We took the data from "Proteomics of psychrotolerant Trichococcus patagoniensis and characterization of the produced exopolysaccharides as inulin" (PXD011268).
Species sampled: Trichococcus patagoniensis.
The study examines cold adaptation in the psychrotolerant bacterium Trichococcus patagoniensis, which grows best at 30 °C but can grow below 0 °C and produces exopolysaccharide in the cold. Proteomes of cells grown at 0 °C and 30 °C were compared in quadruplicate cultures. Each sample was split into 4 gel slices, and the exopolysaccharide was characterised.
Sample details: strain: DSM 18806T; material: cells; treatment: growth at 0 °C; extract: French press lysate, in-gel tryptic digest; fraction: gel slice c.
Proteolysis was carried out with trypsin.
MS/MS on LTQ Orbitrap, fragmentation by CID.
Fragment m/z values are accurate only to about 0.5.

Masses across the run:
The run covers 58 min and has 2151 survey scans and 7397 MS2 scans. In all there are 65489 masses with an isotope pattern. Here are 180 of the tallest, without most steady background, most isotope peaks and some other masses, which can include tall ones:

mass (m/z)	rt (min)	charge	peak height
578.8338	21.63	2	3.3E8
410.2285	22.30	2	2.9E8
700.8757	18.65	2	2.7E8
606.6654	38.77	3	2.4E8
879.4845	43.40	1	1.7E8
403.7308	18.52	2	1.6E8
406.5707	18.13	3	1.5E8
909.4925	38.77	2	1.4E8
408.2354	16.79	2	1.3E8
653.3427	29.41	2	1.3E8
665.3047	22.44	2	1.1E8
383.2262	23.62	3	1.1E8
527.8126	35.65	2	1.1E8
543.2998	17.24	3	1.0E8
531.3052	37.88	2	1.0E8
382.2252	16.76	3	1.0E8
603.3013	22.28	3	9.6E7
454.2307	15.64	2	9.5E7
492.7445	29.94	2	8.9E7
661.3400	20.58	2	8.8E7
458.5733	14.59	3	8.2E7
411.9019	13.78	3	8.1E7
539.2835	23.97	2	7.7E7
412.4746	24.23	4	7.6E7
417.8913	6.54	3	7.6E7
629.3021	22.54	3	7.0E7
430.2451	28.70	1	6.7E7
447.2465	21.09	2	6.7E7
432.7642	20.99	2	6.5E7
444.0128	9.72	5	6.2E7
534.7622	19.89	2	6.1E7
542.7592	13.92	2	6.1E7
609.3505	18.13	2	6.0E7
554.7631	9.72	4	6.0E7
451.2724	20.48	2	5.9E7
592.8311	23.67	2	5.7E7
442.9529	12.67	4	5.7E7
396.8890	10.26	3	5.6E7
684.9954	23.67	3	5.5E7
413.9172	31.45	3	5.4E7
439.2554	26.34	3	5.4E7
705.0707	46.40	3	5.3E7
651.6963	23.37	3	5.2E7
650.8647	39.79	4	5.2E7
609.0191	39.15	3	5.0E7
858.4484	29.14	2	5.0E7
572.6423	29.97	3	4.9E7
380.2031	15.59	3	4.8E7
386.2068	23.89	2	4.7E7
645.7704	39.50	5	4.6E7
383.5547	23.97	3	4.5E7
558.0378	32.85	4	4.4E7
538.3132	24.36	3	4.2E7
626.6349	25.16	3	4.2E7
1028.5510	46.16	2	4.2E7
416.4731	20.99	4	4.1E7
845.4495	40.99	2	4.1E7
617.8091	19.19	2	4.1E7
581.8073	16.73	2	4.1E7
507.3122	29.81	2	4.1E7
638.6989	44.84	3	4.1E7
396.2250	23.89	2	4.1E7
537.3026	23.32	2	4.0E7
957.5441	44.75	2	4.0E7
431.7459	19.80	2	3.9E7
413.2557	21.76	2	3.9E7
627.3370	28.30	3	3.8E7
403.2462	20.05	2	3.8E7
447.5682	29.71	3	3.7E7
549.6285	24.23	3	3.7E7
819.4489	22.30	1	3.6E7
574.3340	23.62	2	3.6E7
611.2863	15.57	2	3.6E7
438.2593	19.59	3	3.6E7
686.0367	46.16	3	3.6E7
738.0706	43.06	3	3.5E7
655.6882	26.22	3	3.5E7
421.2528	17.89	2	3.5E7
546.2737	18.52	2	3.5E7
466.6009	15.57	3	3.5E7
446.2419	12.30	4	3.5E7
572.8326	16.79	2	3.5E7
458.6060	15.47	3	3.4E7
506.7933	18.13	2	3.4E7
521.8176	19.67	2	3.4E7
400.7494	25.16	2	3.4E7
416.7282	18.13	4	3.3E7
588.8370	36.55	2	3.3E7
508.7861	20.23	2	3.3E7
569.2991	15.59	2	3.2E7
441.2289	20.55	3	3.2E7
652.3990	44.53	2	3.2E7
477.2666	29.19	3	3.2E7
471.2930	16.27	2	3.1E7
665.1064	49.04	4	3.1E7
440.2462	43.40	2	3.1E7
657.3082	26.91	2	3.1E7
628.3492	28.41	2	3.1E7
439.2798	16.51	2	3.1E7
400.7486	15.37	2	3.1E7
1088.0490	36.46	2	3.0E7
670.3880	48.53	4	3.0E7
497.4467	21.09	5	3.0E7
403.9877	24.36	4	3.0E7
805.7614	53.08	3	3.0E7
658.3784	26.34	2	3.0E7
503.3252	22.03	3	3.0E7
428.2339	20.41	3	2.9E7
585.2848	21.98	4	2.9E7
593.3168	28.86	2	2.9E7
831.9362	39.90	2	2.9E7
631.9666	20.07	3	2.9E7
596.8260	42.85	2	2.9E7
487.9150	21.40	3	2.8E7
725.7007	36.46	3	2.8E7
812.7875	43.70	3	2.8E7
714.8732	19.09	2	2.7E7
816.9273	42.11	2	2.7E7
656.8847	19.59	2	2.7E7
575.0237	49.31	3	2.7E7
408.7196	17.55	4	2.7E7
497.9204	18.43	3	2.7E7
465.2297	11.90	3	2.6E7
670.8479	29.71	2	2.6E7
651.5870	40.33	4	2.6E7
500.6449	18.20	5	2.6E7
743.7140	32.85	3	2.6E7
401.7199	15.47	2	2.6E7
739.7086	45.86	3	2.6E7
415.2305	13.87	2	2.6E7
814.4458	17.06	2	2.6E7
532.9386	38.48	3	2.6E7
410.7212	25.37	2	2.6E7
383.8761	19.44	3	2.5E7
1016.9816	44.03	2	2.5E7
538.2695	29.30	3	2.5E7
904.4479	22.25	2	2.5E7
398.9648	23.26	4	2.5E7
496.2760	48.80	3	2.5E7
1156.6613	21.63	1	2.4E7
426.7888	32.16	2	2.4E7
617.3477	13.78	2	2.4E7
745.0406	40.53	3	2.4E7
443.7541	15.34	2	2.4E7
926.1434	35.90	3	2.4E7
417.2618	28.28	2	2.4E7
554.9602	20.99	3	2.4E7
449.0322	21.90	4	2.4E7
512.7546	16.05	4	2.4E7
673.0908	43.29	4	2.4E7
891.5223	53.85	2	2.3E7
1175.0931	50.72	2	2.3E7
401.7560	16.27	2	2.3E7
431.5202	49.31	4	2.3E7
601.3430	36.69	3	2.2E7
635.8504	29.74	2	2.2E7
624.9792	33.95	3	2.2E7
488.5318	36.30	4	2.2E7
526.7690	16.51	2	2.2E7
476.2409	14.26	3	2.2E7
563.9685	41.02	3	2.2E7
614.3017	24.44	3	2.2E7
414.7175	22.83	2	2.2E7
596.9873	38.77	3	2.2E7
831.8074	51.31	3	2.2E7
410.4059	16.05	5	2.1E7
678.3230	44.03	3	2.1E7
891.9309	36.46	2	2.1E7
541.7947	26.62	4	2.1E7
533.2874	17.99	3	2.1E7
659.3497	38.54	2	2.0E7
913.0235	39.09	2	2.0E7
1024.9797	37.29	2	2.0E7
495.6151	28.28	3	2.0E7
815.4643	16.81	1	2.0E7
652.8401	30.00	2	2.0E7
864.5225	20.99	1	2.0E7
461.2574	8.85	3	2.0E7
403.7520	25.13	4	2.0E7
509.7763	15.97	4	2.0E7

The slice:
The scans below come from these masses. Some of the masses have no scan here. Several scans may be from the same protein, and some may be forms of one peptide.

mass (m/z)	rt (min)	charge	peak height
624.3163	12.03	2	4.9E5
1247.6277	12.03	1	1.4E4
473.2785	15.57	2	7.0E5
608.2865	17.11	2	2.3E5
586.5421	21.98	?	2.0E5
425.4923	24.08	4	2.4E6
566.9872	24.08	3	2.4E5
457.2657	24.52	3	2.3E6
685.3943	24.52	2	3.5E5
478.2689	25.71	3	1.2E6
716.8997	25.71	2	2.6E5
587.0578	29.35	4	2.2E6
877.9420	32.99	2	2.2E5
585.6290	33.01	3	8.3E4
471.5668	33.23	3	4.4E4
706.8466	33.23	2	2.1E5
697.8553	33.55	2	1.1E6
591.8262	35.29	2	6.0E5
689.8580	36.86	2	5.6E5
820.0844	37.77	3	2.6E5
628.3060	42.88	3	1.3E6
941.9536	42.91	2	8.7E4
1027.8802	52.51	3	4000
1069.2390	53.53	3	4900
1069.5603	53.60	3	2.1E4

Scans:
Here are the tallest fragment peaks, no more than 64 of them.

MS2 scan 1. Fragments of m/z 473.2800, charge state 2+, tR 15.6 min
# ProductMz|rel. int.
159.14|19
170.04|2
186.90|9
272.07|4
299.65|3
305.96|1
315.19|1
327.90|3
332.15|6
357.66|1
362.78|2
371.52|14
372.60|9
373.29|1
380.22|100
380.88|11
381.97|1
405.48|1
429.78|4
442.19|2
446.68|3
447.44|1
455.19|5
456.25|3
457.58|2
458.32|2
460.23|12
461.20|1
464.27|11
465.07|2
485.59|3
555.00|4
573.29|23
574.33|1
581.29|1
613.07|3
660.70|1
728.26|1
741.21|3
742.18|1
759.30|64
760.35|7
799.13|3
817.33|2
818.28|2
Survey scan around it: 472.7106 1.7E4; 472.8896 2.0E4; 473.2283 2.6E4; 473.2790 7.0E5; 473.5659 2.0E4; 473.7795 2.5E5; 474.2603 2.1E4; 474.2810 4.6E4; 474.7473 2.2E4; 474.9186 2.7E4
Putative peptide: SVWIKNAK
Conf.: confident, 99%
Source protein: Dihydroorotase (pyrC, A0A2T5IL28)
Assignments:
y(6)(2+)	380.22
y(6)	759.30
y(5)	573.29
y(4)	460.23
precursor-18(2+)	464.27
b(2)	186.90
y(6)+i	760.35
y(3)	332.15
y(7)(2+)	429.78
y(5)+i	574.33
y(4)+i	461.20

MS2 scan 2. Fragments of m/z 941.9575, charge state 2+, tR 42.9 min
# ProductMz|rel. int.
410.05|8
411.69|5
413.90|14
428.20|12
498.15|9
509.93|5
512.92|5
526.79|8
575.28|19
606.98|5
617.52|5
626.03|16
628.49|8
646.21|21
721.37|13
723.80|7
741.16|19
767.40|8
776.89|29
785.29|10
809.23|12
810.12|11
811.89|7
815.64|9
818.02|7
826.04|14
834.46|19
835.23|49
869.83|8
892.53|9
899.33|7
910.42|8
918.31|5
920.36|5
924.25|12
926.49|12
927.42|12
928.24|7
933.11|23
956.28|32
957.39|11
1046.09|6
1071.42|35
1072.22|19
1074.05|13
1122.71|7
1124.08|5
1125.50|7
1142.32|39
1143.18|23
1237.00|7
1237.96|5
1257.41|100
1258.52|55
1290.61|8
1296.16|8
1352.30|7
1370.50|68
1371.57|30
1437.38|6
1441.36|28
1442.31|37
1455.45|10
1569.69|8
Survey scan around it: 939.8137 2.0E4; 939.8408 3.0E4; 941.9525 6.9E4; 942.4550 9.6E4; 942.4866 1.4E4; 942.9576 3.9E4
Putative peptide: VDVQALDADFYAFSGHK
Conf.: confident, 99%
Source protein: cysteine desulfurase (C8U37_1128, A0A2T5IIS8)
Assignments:
y(11)	1257.41
y(12)	1370.50
y(11)+i	1258.52
y(15)(2+)	835.23
y(10)	1142.32
y(9)	1071.42
y(8)	956.28
y(12)+i	1371.57
y(13)	1441.36
y(10)+i	1143.18
precursor-18(2+)	933.11
y(6)	646.21
y(9)+i	1072.22
b(7)	741.16
y(5)	575.28
b(6)	626.03
y(13)(2+)	721.37
y(7)	809.23
y(4)	428.20
y(8)+i	957.39
b(13)	1455.45
y(14)(2+)	785.29
y(16)(2+)	892.53
b(12)-18	1290.61
y(4)-18	410.05
y(14)	1569.69
b(9)-17	910.42
a(9)	899.33
b(13)-18	1437.38
b(5)	512.92

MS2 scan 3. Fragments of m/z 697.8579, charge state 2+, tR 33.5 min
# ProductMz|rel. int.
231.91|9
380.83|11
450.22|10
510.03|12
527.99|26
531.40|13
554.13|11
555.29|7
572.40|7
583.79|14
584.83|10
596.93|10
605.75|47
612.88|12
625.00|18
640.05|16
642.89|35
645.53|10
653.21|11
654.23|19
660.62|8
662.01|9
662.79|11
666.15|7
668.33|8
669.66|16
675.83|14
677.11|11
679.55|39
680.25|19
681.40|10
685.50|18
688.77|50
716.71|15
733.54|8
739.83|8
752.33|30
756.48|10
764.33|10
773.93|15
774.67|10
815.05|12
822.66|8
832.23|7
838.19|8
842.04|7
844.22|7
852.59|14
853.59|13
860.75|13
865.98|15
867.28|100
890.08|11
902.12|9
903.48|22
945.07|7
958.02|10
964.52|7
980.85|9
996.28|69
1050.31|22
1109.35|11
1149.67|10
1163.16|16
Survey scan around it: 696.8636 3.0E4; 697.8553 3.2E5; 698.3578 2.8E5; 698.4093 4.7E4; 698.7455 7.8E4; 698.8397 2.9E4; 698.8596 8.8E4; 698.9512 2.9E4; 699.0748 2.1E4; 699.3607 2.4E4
Putative peptide: AITLEDPYM(+15.99)IGR
Conf.: confident, 99%
Source protein: Phosphopentomutase (deoB, A0A2T5ILM8)
Assignments:
y(7)	867.28
y(8)	996.28
precursor-18(2+)	688.77
y(10)(2+)	605.75
b(6)	642.89
y(6)	752.33
b(5)	527.99
b(8)	903.48
b(9)	1050.31
b(5)-18	510.03
y(9)	1109.35
y(2)	231.91

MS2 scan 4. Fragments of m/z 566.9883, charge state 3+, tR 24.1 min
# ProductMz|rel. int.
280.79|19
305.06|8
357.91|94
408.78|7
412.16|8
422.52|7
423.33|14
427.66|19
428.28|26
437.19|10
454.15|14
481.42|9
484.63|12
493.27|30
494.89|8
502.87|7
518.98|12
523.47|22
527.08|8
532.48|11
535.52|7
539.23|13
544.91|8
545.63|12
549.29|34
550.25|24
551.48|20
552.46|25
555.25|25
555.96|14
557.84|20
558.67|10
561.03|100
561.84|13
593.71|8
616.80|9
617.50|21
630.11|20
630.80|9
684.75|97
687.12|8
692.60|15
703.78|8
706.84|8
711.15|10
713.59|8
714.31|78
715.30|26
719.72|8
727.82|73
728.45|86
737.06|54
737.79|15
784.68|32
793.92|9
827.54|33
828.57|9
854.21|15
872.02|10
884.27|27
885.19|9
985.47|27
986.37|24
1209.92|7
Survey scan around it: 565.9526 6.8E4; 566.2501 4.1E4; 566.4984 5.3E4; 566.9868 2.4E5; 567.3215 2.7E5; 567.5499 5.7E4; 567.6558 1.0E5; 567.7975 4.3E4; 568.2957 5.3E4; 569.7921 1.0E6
Putative peptide: IIARPYIGTPGHFTR
Conf.: confident, 99%
Source protein: Phosphopentomutase (deoB, A0A2T5ILM8)
Assignments:
precursor-18(3+)	561.03
b(6)(2+) or y(6)(2+)	357.91
y(6) or b(6)	714.31
y(13)(2+)	737.06
b(7)	827.54
y(9)(2+) or b(9)(2+)	493.27
y(9) or b(9)	985.47
y(5)	617.50
y(4)(2+)	280.79
y(3)	423.33
b(4)	454.15
b(4)-17 or y(8)(2+)	437.19
y(14)(2+)	793.92
b(7)+i	828.57

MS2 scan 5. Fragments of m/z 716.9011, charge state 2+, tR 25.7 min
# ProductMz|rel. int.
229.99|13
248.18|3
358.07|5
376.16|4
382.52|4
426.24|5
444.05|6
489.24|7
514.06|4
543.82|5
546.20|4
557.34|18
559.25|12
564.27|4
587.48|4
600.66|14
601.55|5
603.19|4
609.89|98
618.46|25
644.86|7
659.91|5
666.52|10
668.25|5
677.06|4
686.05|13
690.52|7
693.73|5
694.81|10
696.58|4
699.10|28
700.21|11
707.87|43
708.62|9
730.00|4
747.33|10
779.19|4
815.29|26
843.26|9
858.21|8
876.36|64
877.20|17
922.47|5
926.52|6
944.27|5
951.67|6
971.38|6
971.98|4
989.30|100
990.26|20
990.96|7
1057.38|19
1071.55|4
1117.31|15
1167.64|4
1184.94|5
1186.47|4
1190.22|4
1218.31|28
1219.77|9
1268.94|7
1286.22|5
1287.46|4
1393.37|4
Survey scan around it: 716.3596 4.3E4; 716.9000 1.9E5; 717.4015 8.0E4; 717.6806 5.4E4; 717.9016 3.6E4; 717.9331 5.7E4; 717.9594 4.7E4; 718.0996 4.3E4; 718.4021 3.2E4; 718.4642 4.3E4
Putative peptide: TITKLEEELQTK
Conf.: confident, 99%
Source protein: LysR family transcriptional regulator (C8U37_12821, A0A2T5I9I6)
Assignments:
y(8)	989.30
y(10)(2+)	609.89
y(7)	876.36
precursor-18(2+)	707.87
y(10)	1218.31
b(7)	815.29
y(5)	618.46
y(8)+i	990.26
b(9)	1057.38
b(5)	557.34
y(7)+i	877.20
y(9)	1117.31
y(10)-18(2+)	600.66
b(6)	686.05
y(2)-18	229.99
y(9)(2+)	559.25
y(11)(2+)	666.52
y(6)	747.33
precursor-17(2+)	708.62
y(7)-18	858.21
y(4)	489.24
b(4)	444.05
y(8)-18	971.38
b(8)-18	926.52
b(8)	944.27
y(3)-18	358.07
b(4)-18	426.24
b(6)-18	668.25
y(3)	376.16
b(10)-18	1167.64
y(2)	248.18

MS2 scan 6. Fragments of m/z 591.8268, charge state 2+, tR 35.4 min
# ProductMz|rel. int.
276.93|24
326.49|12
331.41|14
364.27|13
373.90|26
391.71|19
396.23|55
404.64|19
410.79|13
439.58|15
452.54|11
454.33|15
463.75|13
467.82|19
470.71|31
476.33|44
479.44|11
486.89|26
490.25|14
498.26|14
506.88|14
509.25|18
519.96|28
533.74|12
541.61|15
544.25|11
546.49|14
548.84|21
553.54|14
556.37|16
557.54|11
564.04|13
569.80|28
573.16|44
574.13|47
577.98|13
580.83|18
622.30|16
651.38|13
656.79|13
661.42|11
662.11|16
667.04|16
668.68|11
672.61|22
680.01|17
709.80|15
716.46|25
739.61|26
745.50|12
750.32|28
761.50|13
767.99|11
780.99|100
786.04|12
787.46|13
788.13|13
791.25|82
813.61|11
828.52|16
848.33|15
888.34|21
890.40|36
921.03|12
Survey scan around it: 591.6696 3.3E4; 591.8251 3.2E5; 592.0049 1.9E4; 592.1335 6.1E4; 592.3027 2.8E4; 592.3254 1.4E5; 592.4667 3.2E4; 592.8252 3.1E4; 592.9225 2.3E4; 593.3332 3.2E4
Putative peptide: unknown

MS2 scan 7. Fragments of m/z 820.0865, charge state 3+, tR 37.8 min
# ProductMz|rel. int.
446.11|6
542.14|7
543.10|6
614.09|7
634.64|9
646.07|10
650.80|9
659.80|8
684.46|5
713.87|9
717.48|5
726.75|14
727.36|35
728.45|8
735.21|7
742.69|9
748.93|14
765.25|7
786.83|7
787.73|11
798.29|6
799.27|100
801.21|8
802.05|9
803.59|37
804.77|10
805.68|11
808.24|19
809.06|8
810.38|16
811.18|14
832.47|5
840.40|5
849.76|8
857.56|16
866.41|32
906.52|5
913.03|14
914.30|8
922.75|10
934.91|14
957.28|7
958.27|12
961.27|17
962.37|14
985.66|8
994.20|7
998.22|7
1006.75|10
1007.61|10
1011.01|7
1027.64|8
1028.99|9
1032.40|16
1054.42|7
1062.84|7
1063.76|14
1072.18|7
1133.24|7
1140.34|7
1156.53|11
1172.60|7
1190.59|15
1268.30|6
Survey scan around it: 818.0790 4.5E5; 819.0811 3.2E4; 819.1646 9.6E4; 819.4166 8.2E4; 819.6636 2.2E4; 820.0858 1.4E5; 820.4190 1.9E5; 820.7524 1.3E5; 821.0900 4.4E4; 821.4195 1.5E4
Putative peptide: DDKIAAIGQDLQGTAEDATVIDAK
Conf.: confident, 99%
Source protein: Dihydroorotase (pyrC, A0A2T5IL28)
Assignments:
b(7)	727.36
y(17)(2+)	866.41
y(9)	961.27
y(10)	1032.40
y(12)	1190.59
b(21)(2+)	1063.76
y(19)(2+)	958.27
b(23)(2+)	1156.53
b(20)(2+)	1006.75
y(6)	646.07
y(18)(2+)	922.75
b(12)(2+)	634.64
b(14)(2+)	713.87
y(13)(2+)	659.80
b(7)+i	728.45
b(6)	614.09
b(11)	1140.34
b(19)(2+)	957.28
y(20)(2+)	994.20
y(4)	446.11
y(7)	717.48
y(8)	832.47

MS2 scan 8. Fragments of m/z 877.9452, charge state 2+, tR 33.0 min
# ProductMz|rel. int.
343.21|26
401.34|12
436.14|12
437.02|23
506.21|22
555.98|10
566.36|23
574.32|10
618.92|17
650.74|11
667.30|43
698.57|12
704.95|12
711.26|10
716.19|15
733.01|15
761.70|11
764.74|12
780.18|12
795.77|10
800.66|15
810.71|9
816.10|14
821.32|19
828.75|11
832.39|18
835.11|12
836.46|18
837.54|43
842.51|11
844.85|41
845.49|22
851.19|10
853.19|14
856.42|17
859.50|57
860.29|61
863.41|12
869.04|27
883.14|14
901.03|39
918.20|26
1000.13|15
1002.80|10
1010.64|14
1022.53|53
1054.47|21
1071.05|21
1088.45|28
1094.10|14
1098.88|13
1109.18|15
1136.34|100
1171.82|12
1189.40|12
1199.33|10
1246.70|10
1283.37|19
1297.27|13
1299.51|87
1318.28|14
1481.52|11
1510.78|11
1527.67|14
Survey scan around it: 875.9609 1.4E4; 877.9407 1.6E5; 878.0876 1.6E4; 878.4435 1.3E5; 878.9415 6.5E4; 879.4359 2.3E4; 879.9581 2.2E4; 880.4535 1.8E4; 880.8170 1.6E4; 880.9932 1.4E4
Putative peptide: INDIYNGQGITEYVR
Conf.: confident, 99%
Source protein: Phosphopentomutase (deoB, A0A2T5ILM8)
Assignments:
y(10)	1136.34
y(11)	1299.51
y(9)	1022.53
y(5)	667.30
y(7)	837.54
b(10)	1088.45
precursor-18(2+)	869.04
b(3)	343.21
b(8)	918.20
y(4)	566.36
y(3)	437.02
y(14)(2+)	821.32
b(6)-17	716.19
y(13)	1527.67
y(6)	780.18
b(11)	1189.40
b(13)	1481.52

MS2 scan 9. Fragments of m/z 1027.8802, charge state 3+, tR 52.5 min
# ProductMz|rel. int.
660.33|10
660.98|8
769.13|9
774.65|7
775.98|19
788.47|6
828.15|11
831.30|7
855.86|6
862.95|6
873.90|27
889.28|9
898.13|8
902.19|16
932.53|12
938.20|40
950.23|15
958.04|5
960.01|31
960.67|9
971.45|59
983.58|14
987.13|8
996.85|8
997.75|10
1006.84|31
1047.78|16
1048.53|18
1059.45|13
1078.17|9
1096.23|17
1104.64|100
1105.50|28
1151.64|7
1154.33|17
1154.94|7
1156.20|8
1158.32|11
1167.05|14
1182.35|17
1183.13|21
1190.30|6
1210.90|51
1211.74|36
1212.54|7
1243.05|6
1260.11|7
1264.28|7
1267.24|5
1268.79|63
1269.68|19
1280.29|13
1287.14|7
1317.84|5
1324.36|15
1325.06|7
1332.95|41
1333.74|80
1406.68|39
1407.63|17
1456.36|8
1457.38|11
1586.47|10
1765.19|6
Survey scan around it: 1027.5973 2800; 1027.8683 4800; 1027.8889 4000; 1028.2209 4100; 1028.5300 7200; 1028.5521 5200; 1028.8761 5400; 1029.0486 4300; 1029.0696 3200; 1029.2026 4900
Putative peptide: VAVM(+15.99)EDGGVIEYGSILDIFTKPQNQLTK
Conf.: fairly confident, 90%
Source protein: D-methionine transport system ATP-binding protein (C8U37_11721, A0A2T5IF30)
Assignments:
y(19)(2+)	1104.64
y(23)(2+)	1268.79
y(26)(3+)	971.45
y(22)(2+)	1210.90
y(24)(2+)	1332.95
y(25)(3+)	938.20
y(25)(2+)	1406.68
y(15)(2+) or b(17)-18(2+)	873.90
y(21)(2+)	1183.13
y(18)(2+)	1048.53
y(20)(2+)	1154.33
y(16)(2+)	902.19
y(24)-18(2+)	1324.36
y(17)(2+)	983.58
b(22)-18(2+)	1167.05
b(15)(2+)	769.13
y(24)(3+)	889.28
y(26)(2+)	1456.36
y(11)	1317.84

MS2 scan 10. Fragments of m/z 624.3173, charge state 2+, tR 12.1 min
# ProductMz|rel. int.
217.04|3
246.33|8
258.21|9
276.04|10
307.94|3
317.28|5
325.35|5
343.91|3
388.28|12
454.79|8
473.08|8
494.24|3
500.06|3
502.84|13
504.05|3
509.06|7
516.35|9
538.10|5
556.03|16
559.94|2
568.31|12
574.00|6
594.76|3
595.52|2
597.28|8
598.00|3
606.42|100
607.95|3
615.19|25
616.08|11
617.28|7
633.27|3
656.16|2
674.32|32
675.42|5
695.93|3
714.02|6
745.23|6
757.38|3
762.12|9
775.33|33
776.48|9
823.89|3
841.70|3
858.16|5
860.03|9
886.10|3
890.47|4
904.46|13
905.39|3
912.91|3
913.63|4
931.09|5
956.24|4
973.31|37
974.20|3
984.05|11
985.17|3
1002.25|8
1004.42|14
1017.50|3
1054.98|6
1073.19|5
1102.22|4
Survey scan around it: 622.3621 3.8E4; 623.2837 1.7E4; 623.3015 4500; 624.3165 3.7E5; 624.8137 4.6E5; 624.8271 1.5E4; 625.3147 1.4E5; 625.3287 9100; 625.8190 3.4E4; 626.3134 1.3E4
Putative peptide: ETIETGTQAAAR
Conf.: confident, 99%
Source protein: Dihydroorotase (pyrC, A0A2T5IL28)
Assignments:
y(8)	775.33
y(7)	674.32
precursor-18(2+)	615.19
b(5)-18	556.03
y(9)	904.46
y(4)	388.28
y(8)+i	776.48
y(5)	516.35
y(2)	246.33
b(4)	473.08
y(3)	317.28
y(7)+i	675.42
y(8)-18	757.38
y(9)+i	905.39
y(10)	1017.50
y(11)(2+)	559.94

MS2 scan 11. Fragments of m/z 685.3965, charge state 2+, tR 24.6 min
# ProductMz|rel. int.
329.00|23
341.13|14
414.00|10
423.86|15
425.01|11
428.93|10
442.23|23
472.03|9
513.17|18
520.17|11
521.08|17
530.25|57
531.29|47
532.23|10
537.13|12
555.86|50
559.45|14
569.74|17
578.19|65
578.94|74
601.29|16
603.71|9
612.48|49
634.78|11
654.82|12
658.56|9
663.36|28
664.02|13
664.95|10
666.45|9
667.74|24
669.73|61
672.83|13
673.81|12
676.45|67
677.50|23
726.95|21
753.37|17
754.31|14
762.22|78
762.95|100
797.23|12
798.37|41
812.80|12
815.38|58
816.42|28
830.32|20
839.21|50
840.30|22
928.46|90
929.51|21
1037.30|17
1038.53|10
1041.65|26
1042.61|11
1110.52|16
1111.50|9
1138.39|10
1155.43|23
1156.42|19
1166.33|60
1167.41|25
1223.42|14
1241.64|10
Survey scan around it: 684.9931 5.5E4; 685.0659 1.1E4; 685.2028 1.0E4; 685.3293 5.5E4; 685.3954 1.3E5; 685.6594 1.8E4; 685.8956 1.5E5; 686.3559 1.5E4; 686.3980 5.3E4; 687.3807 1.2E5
Putative peptide: TINLLQRPTEGK
Conf.: confident, 99%
Source protein: D-methionine transport system ATP-binding protein (C8U37_11721, A0A2T5IF30)
Assignments:
y(8)	928.46
precursor-18(2+)	676.45
y(10)(2+)	578.19
y(7)	815.38
b(7)	839.21
b(11)(2+)	612.48
y(7)+i	816.42
y(9)	1041.65
b(4)	442.23
y(10)	1155.43
b(3)	329.00
b(7)+i	840.30
y(8)+i	929.51
y(10)+i	1156.42
y(5)-18	513.17
b(11)	1223.42
y(9)+i	1042.61
y(11)(2+)	634.78

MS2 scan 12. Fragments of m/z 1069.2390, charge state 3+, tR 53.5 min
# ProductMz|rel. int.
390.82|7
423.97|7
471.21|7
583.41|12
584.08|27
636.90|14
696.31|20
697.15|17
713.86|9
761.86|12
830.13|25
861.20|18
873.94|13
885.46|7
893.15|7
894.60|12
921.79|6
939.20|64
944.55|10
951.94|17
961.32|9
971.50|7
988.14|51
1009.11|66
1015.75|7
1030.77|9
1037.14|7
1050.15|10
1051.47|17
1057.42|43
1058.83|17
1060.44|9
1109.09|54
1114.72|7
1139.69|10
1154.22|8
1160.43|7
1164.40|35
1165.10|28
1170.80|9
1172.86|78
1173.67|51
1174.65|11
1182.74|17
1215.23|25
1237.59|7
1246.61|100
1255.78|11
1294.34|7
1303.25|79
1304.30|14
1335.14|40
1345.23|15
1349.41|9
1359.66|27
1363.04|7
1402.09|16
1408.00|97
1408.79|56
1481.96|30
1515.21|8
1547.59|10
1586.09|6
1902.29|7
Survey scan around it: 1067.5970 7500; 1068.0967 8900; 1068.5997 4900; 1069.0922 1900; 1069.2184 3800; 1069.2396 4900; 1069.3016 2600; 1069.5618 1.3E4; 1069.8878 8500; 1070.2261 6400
Putative peptide: QDFPILFQTVNDEPLIYLDNAATSQKPK
Conf.: fairly confident, 90%
Source protein: cysteine desulfurase (C8U37_1128, A0A2T5IIS8)
Assignments:
y(22)(2+)	1246.61
y(25)(2+)	1408.00
y(23)(2+) or b(11)	1303.25
y(21)(2+)	1172.86
y(18)(2+)	1009.11
y(25)(3+)	939.20
y(20)(2+)	1109.09
y(26)(3+)	988.14
b(26)(2+) or y(26)(2+)	1481.96
y(24)(2+)	1359.66
b(5)-17	584.08
y(8) or y(15)(2+)	830.13
b(7)	861.20
y(19)(2+)	1058.83
y(17)(2+)	951.94
y(16)(2+)	894.60
b(13)	1547.59
a(8)	961.32
y(11)-18	1154.22
b(3)	390.82
y(16)-18(2+)	885.46
y(22)-18(2+)	1237.59

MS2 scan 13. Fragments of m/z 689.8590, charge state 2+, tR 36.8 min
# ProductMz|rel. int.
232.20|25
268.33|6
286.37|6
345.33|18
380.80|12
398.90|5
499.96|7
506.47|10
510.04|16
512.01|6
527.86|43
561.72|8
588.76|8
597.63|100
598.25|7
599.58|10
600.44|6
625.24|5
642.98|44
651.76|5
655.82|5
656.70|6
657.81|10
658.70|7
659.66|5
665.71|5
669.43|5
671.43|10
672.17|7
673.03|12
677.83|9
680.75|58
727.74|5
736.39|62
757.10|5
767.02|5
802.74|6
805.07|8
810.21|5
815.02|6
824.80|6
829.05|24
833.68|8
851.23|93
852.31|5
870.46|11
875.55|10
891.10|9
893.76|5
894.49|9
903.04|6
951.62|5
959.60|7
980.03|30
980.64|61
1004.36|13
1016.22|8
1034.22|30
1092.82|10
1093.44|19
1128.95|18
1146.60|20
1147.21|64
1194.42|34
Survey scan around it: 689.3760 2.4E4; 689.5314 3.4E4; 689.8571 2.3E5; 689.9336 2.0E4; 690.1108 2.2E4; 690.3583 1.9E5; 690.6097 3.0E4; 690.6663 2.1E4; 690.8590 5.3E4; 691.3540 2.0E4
Compared with scan 3, this peptide measures about 16.00 Da lighter. Shared peaks include scan 3's b(5), b(6) and y(2). Shifted by that mass: that scan's b(9) to 1034.22, y(6) to 736.39, y(7) to 851.23, y(8) to 980.64, y(9) to 1093.44.
Putative peptide: AITLEDPYMIGR
Conf.: confident, 99%
Source protein: Phosphopentomutase (deoB, A0A2T5ILM8)
Assignments:
y(10)(2+)	597.63
y(7)	851.23
b(10)	1147.21
y(6)	736.39
y(8)	980.64
precursor-18(2+)	680.75
b(6)	642.98
b(5)	527.86
y(10)	1194.42
b(9)	1034.22
y(2)	232.20
y(9)	1093.44
y(3)	345.33
b(5)-18	510.04
y(10)-18(2+)	588.76
b(9)-18	1016.22
y(7)+i	852.31
b(6)-18	625.24
b(4)	398.90

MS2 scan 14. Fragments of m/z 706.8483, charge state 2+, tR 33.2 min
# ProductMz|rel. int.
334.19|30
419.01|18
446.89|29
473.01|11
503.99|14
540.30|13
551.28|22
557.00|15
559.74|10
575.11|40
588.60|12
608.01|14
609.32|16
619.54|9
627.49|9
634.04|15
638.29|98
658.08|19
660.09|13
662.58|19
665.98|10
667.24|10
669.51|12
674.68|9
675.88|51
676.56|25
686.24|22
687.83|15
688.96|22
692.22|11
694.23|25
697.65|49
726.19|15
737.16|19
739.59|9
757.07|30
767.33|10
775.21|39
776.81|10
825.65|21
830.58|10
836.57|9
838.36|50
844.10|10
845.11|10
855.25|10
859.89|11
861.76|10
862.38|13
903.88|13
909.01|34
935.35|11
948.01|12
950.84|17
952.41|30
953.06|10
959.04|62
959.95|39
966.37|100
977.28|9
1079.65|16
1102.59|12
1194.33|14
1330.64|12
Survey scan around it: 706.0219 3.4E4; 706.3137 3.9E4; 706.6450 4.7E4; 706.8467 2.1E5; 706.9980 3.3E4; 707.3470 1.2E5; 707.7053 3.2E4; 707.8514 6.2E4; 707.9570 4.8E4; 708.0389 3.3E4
Putative peptide: FADIGATVSDNFR
Conf.: confident, 99%
Source protein: Phosphopentomutase (deoB, A0A2T5ILM8)
Assignments:
y(9)	966.37
y(5)	638.29
y(7)	838.36
precursor-18(2+)	697.65
b(6)	575.11
b(8)	775.21
y(8)	909.01
b(3)	334.19
y(4)	551.28
y(6)	737.16
a(4) or y(3)-17	419.01
y(10)	1079.65
b(5)	503.99
y(11)	1194.33
b(9)	862.38
y(10)(2+)	540.30
b(10)	977.28

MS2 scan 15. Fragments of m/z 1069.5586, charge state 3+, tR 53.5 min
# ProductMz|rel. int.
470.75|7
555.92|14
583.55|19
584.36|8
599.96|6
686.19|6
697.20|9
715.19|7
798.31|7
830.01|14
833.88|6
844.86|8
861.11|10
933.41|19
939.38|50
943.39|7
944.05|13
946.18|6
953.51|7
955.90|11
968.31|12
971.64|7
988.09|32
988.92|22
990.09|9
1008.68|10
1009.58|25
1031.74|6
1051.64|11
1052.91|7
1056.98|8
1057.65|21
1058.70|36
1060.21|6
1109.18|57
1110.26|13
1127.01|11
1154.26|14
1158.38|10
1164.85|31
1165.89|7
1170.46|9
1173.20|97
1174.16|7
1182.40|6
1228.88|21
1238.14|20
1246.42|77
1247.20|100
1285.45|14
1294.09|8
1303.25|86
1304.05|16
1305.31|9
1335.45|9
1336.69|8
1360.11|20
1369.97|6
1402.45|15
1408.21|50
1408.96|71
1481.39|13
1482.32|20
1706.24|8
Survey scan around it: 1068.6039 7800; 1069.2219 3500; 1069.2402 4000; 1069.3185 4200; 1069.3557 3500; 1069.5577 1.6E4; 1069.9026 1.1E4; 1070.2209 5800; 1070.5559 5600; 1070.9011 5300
Putative peptide: QDFPILFQTVNDEPLIYLDNAATSQKPK with an M+1 precursor
Conf.: leaning, 65%
Also possible: Q(+0.98)DFPILFQTVNDEPLIYLDNAATSQKPK (doubtful, 15%); something unlisted (doubtful, 20%)
Source protein: cysteine desulfurase (C8U37_1128, A0A2T5IIS8)
Assignments, taking the likeliest candidate:
y(21)(2+)	1173.20
b(11) or y(23)(2+)	1303.25
y(22)(2+)	1246.42
y(20)(2+)	1109.18
y(25)(2+)	1408.21
y(25)(3+)	939.38
y(19)(2+)	1058.70
y(26)(3+)	988.09
b(11)-18	1285.45
y(8) or y(15)(2+)	830.01
y(11)-18	1154.26
b(26)(2+) or y(26)(2+)	1481.39
y(9)	944.05
b(7)	861.11
y(12)	1335.45
y(23)-18(2+)	1294.09
b(4)-17	470.75
a(6)	686.19

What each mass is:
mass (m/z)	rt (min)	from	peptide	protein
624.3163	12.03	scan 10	ETIETGTQAAAR	pyrC
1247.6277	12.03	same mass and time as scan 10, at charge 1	ETIETGTQAAAR	pyrC
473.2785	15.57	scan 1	SVWIKNAK	pyrC
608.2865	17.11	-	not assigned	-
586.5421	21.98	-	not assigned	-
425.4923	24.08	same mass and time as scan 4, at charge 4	IIARPYIGTPGHFTR	deoB
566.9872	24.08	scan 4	IIARPYIGTPGHFTR	deoB
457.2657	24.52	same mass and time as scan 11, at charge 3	TINLLQRPTEGK	D-methionine transport system ATP-binding protein (A0A2T5IF30)
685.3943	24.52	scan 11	TINLLQRPTEGK	D-methionine transport system ATP-binding protein (A0A2T5IF30)
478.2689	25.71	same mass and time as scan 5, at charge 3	TITKLEEELQTK	LysR family transcriptional regulator (A0A2T5I9I6)
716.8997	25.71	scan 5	TITKLEEELQTK	LysR family transcriptional regulator (A0A2T5I9I6)
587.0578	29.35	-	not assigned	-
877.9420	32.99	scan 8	INDIYNGQGITEYVR	deoB
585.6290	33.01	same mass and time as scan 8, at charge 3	INDIYNGQGITEYVR	deoB
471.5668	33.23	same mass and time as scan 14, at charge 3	FADIGATVSDNFR	deoB
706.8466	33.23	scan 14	FADIGATVSDNFR	deoB
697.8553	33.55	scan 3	AITLEDPYM(+15.99)IGR	deoB
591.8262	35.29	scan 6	not assigned	-
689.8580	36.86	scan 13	AITLEDPYMIGR	deoB
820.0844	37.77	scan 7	DDKIAAIGQDLQGTAEDATVIDAK	pyrC
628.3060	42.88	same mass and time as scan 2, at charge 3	VDVQALDADFYAFSGHK	cysteine desulfurase (A0A2T5IIS8)
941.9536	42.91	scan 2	VDVQALDADFYAFSGHK	cysteine desulfurase (A0A2T5IIS8)
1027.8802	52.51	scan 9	VAVM(+15.99)EDGGVIEYGSILDIFTKPQNQLTK	D-methionine transport system ATP-binding protein (A0A2T5IF30)
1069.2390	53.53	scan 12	QDFPILFQTVNDEPLIYLDNAATSQKPK	cysteine desulfurase (A0A2T5IIS8)
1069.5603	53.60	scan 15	QDFPILFQTVNDEPLIYLDNAATSQKPK with an M+1 precursor (modification uncertain)	cysteine desulfurase (A0A2T5IIS8)

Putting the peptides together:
- Scans 1, 7 and 10: 3 peptides of Dihydroorotase (pyrC, A0A2T5IL28). These scans cover residues 2-9, 26-49 and 73-84 of its 425 residues.
- Scans 2, 12 and 15: 2 peptides of cysteine desulfurase (C8U37_1128, A0A2T5IIS8). These scans cover residues 9-36 and 209-225 of its 411 residues.
- Scans 3, 4, 8, 13 and 14: 4 peptides of Phosphopentomutase (deoB, A0A2T5ILM8). These scans cover residues 180-206, 239-253 and 362-374 of its 389 residues.
- Scans 9 and 11: 2 peptides of D-methionine transport system ATP-binding protein (C8U37_11721, A0A2T5IF30). These scans cover residues 51-62 and 212-239 of its 358 residues.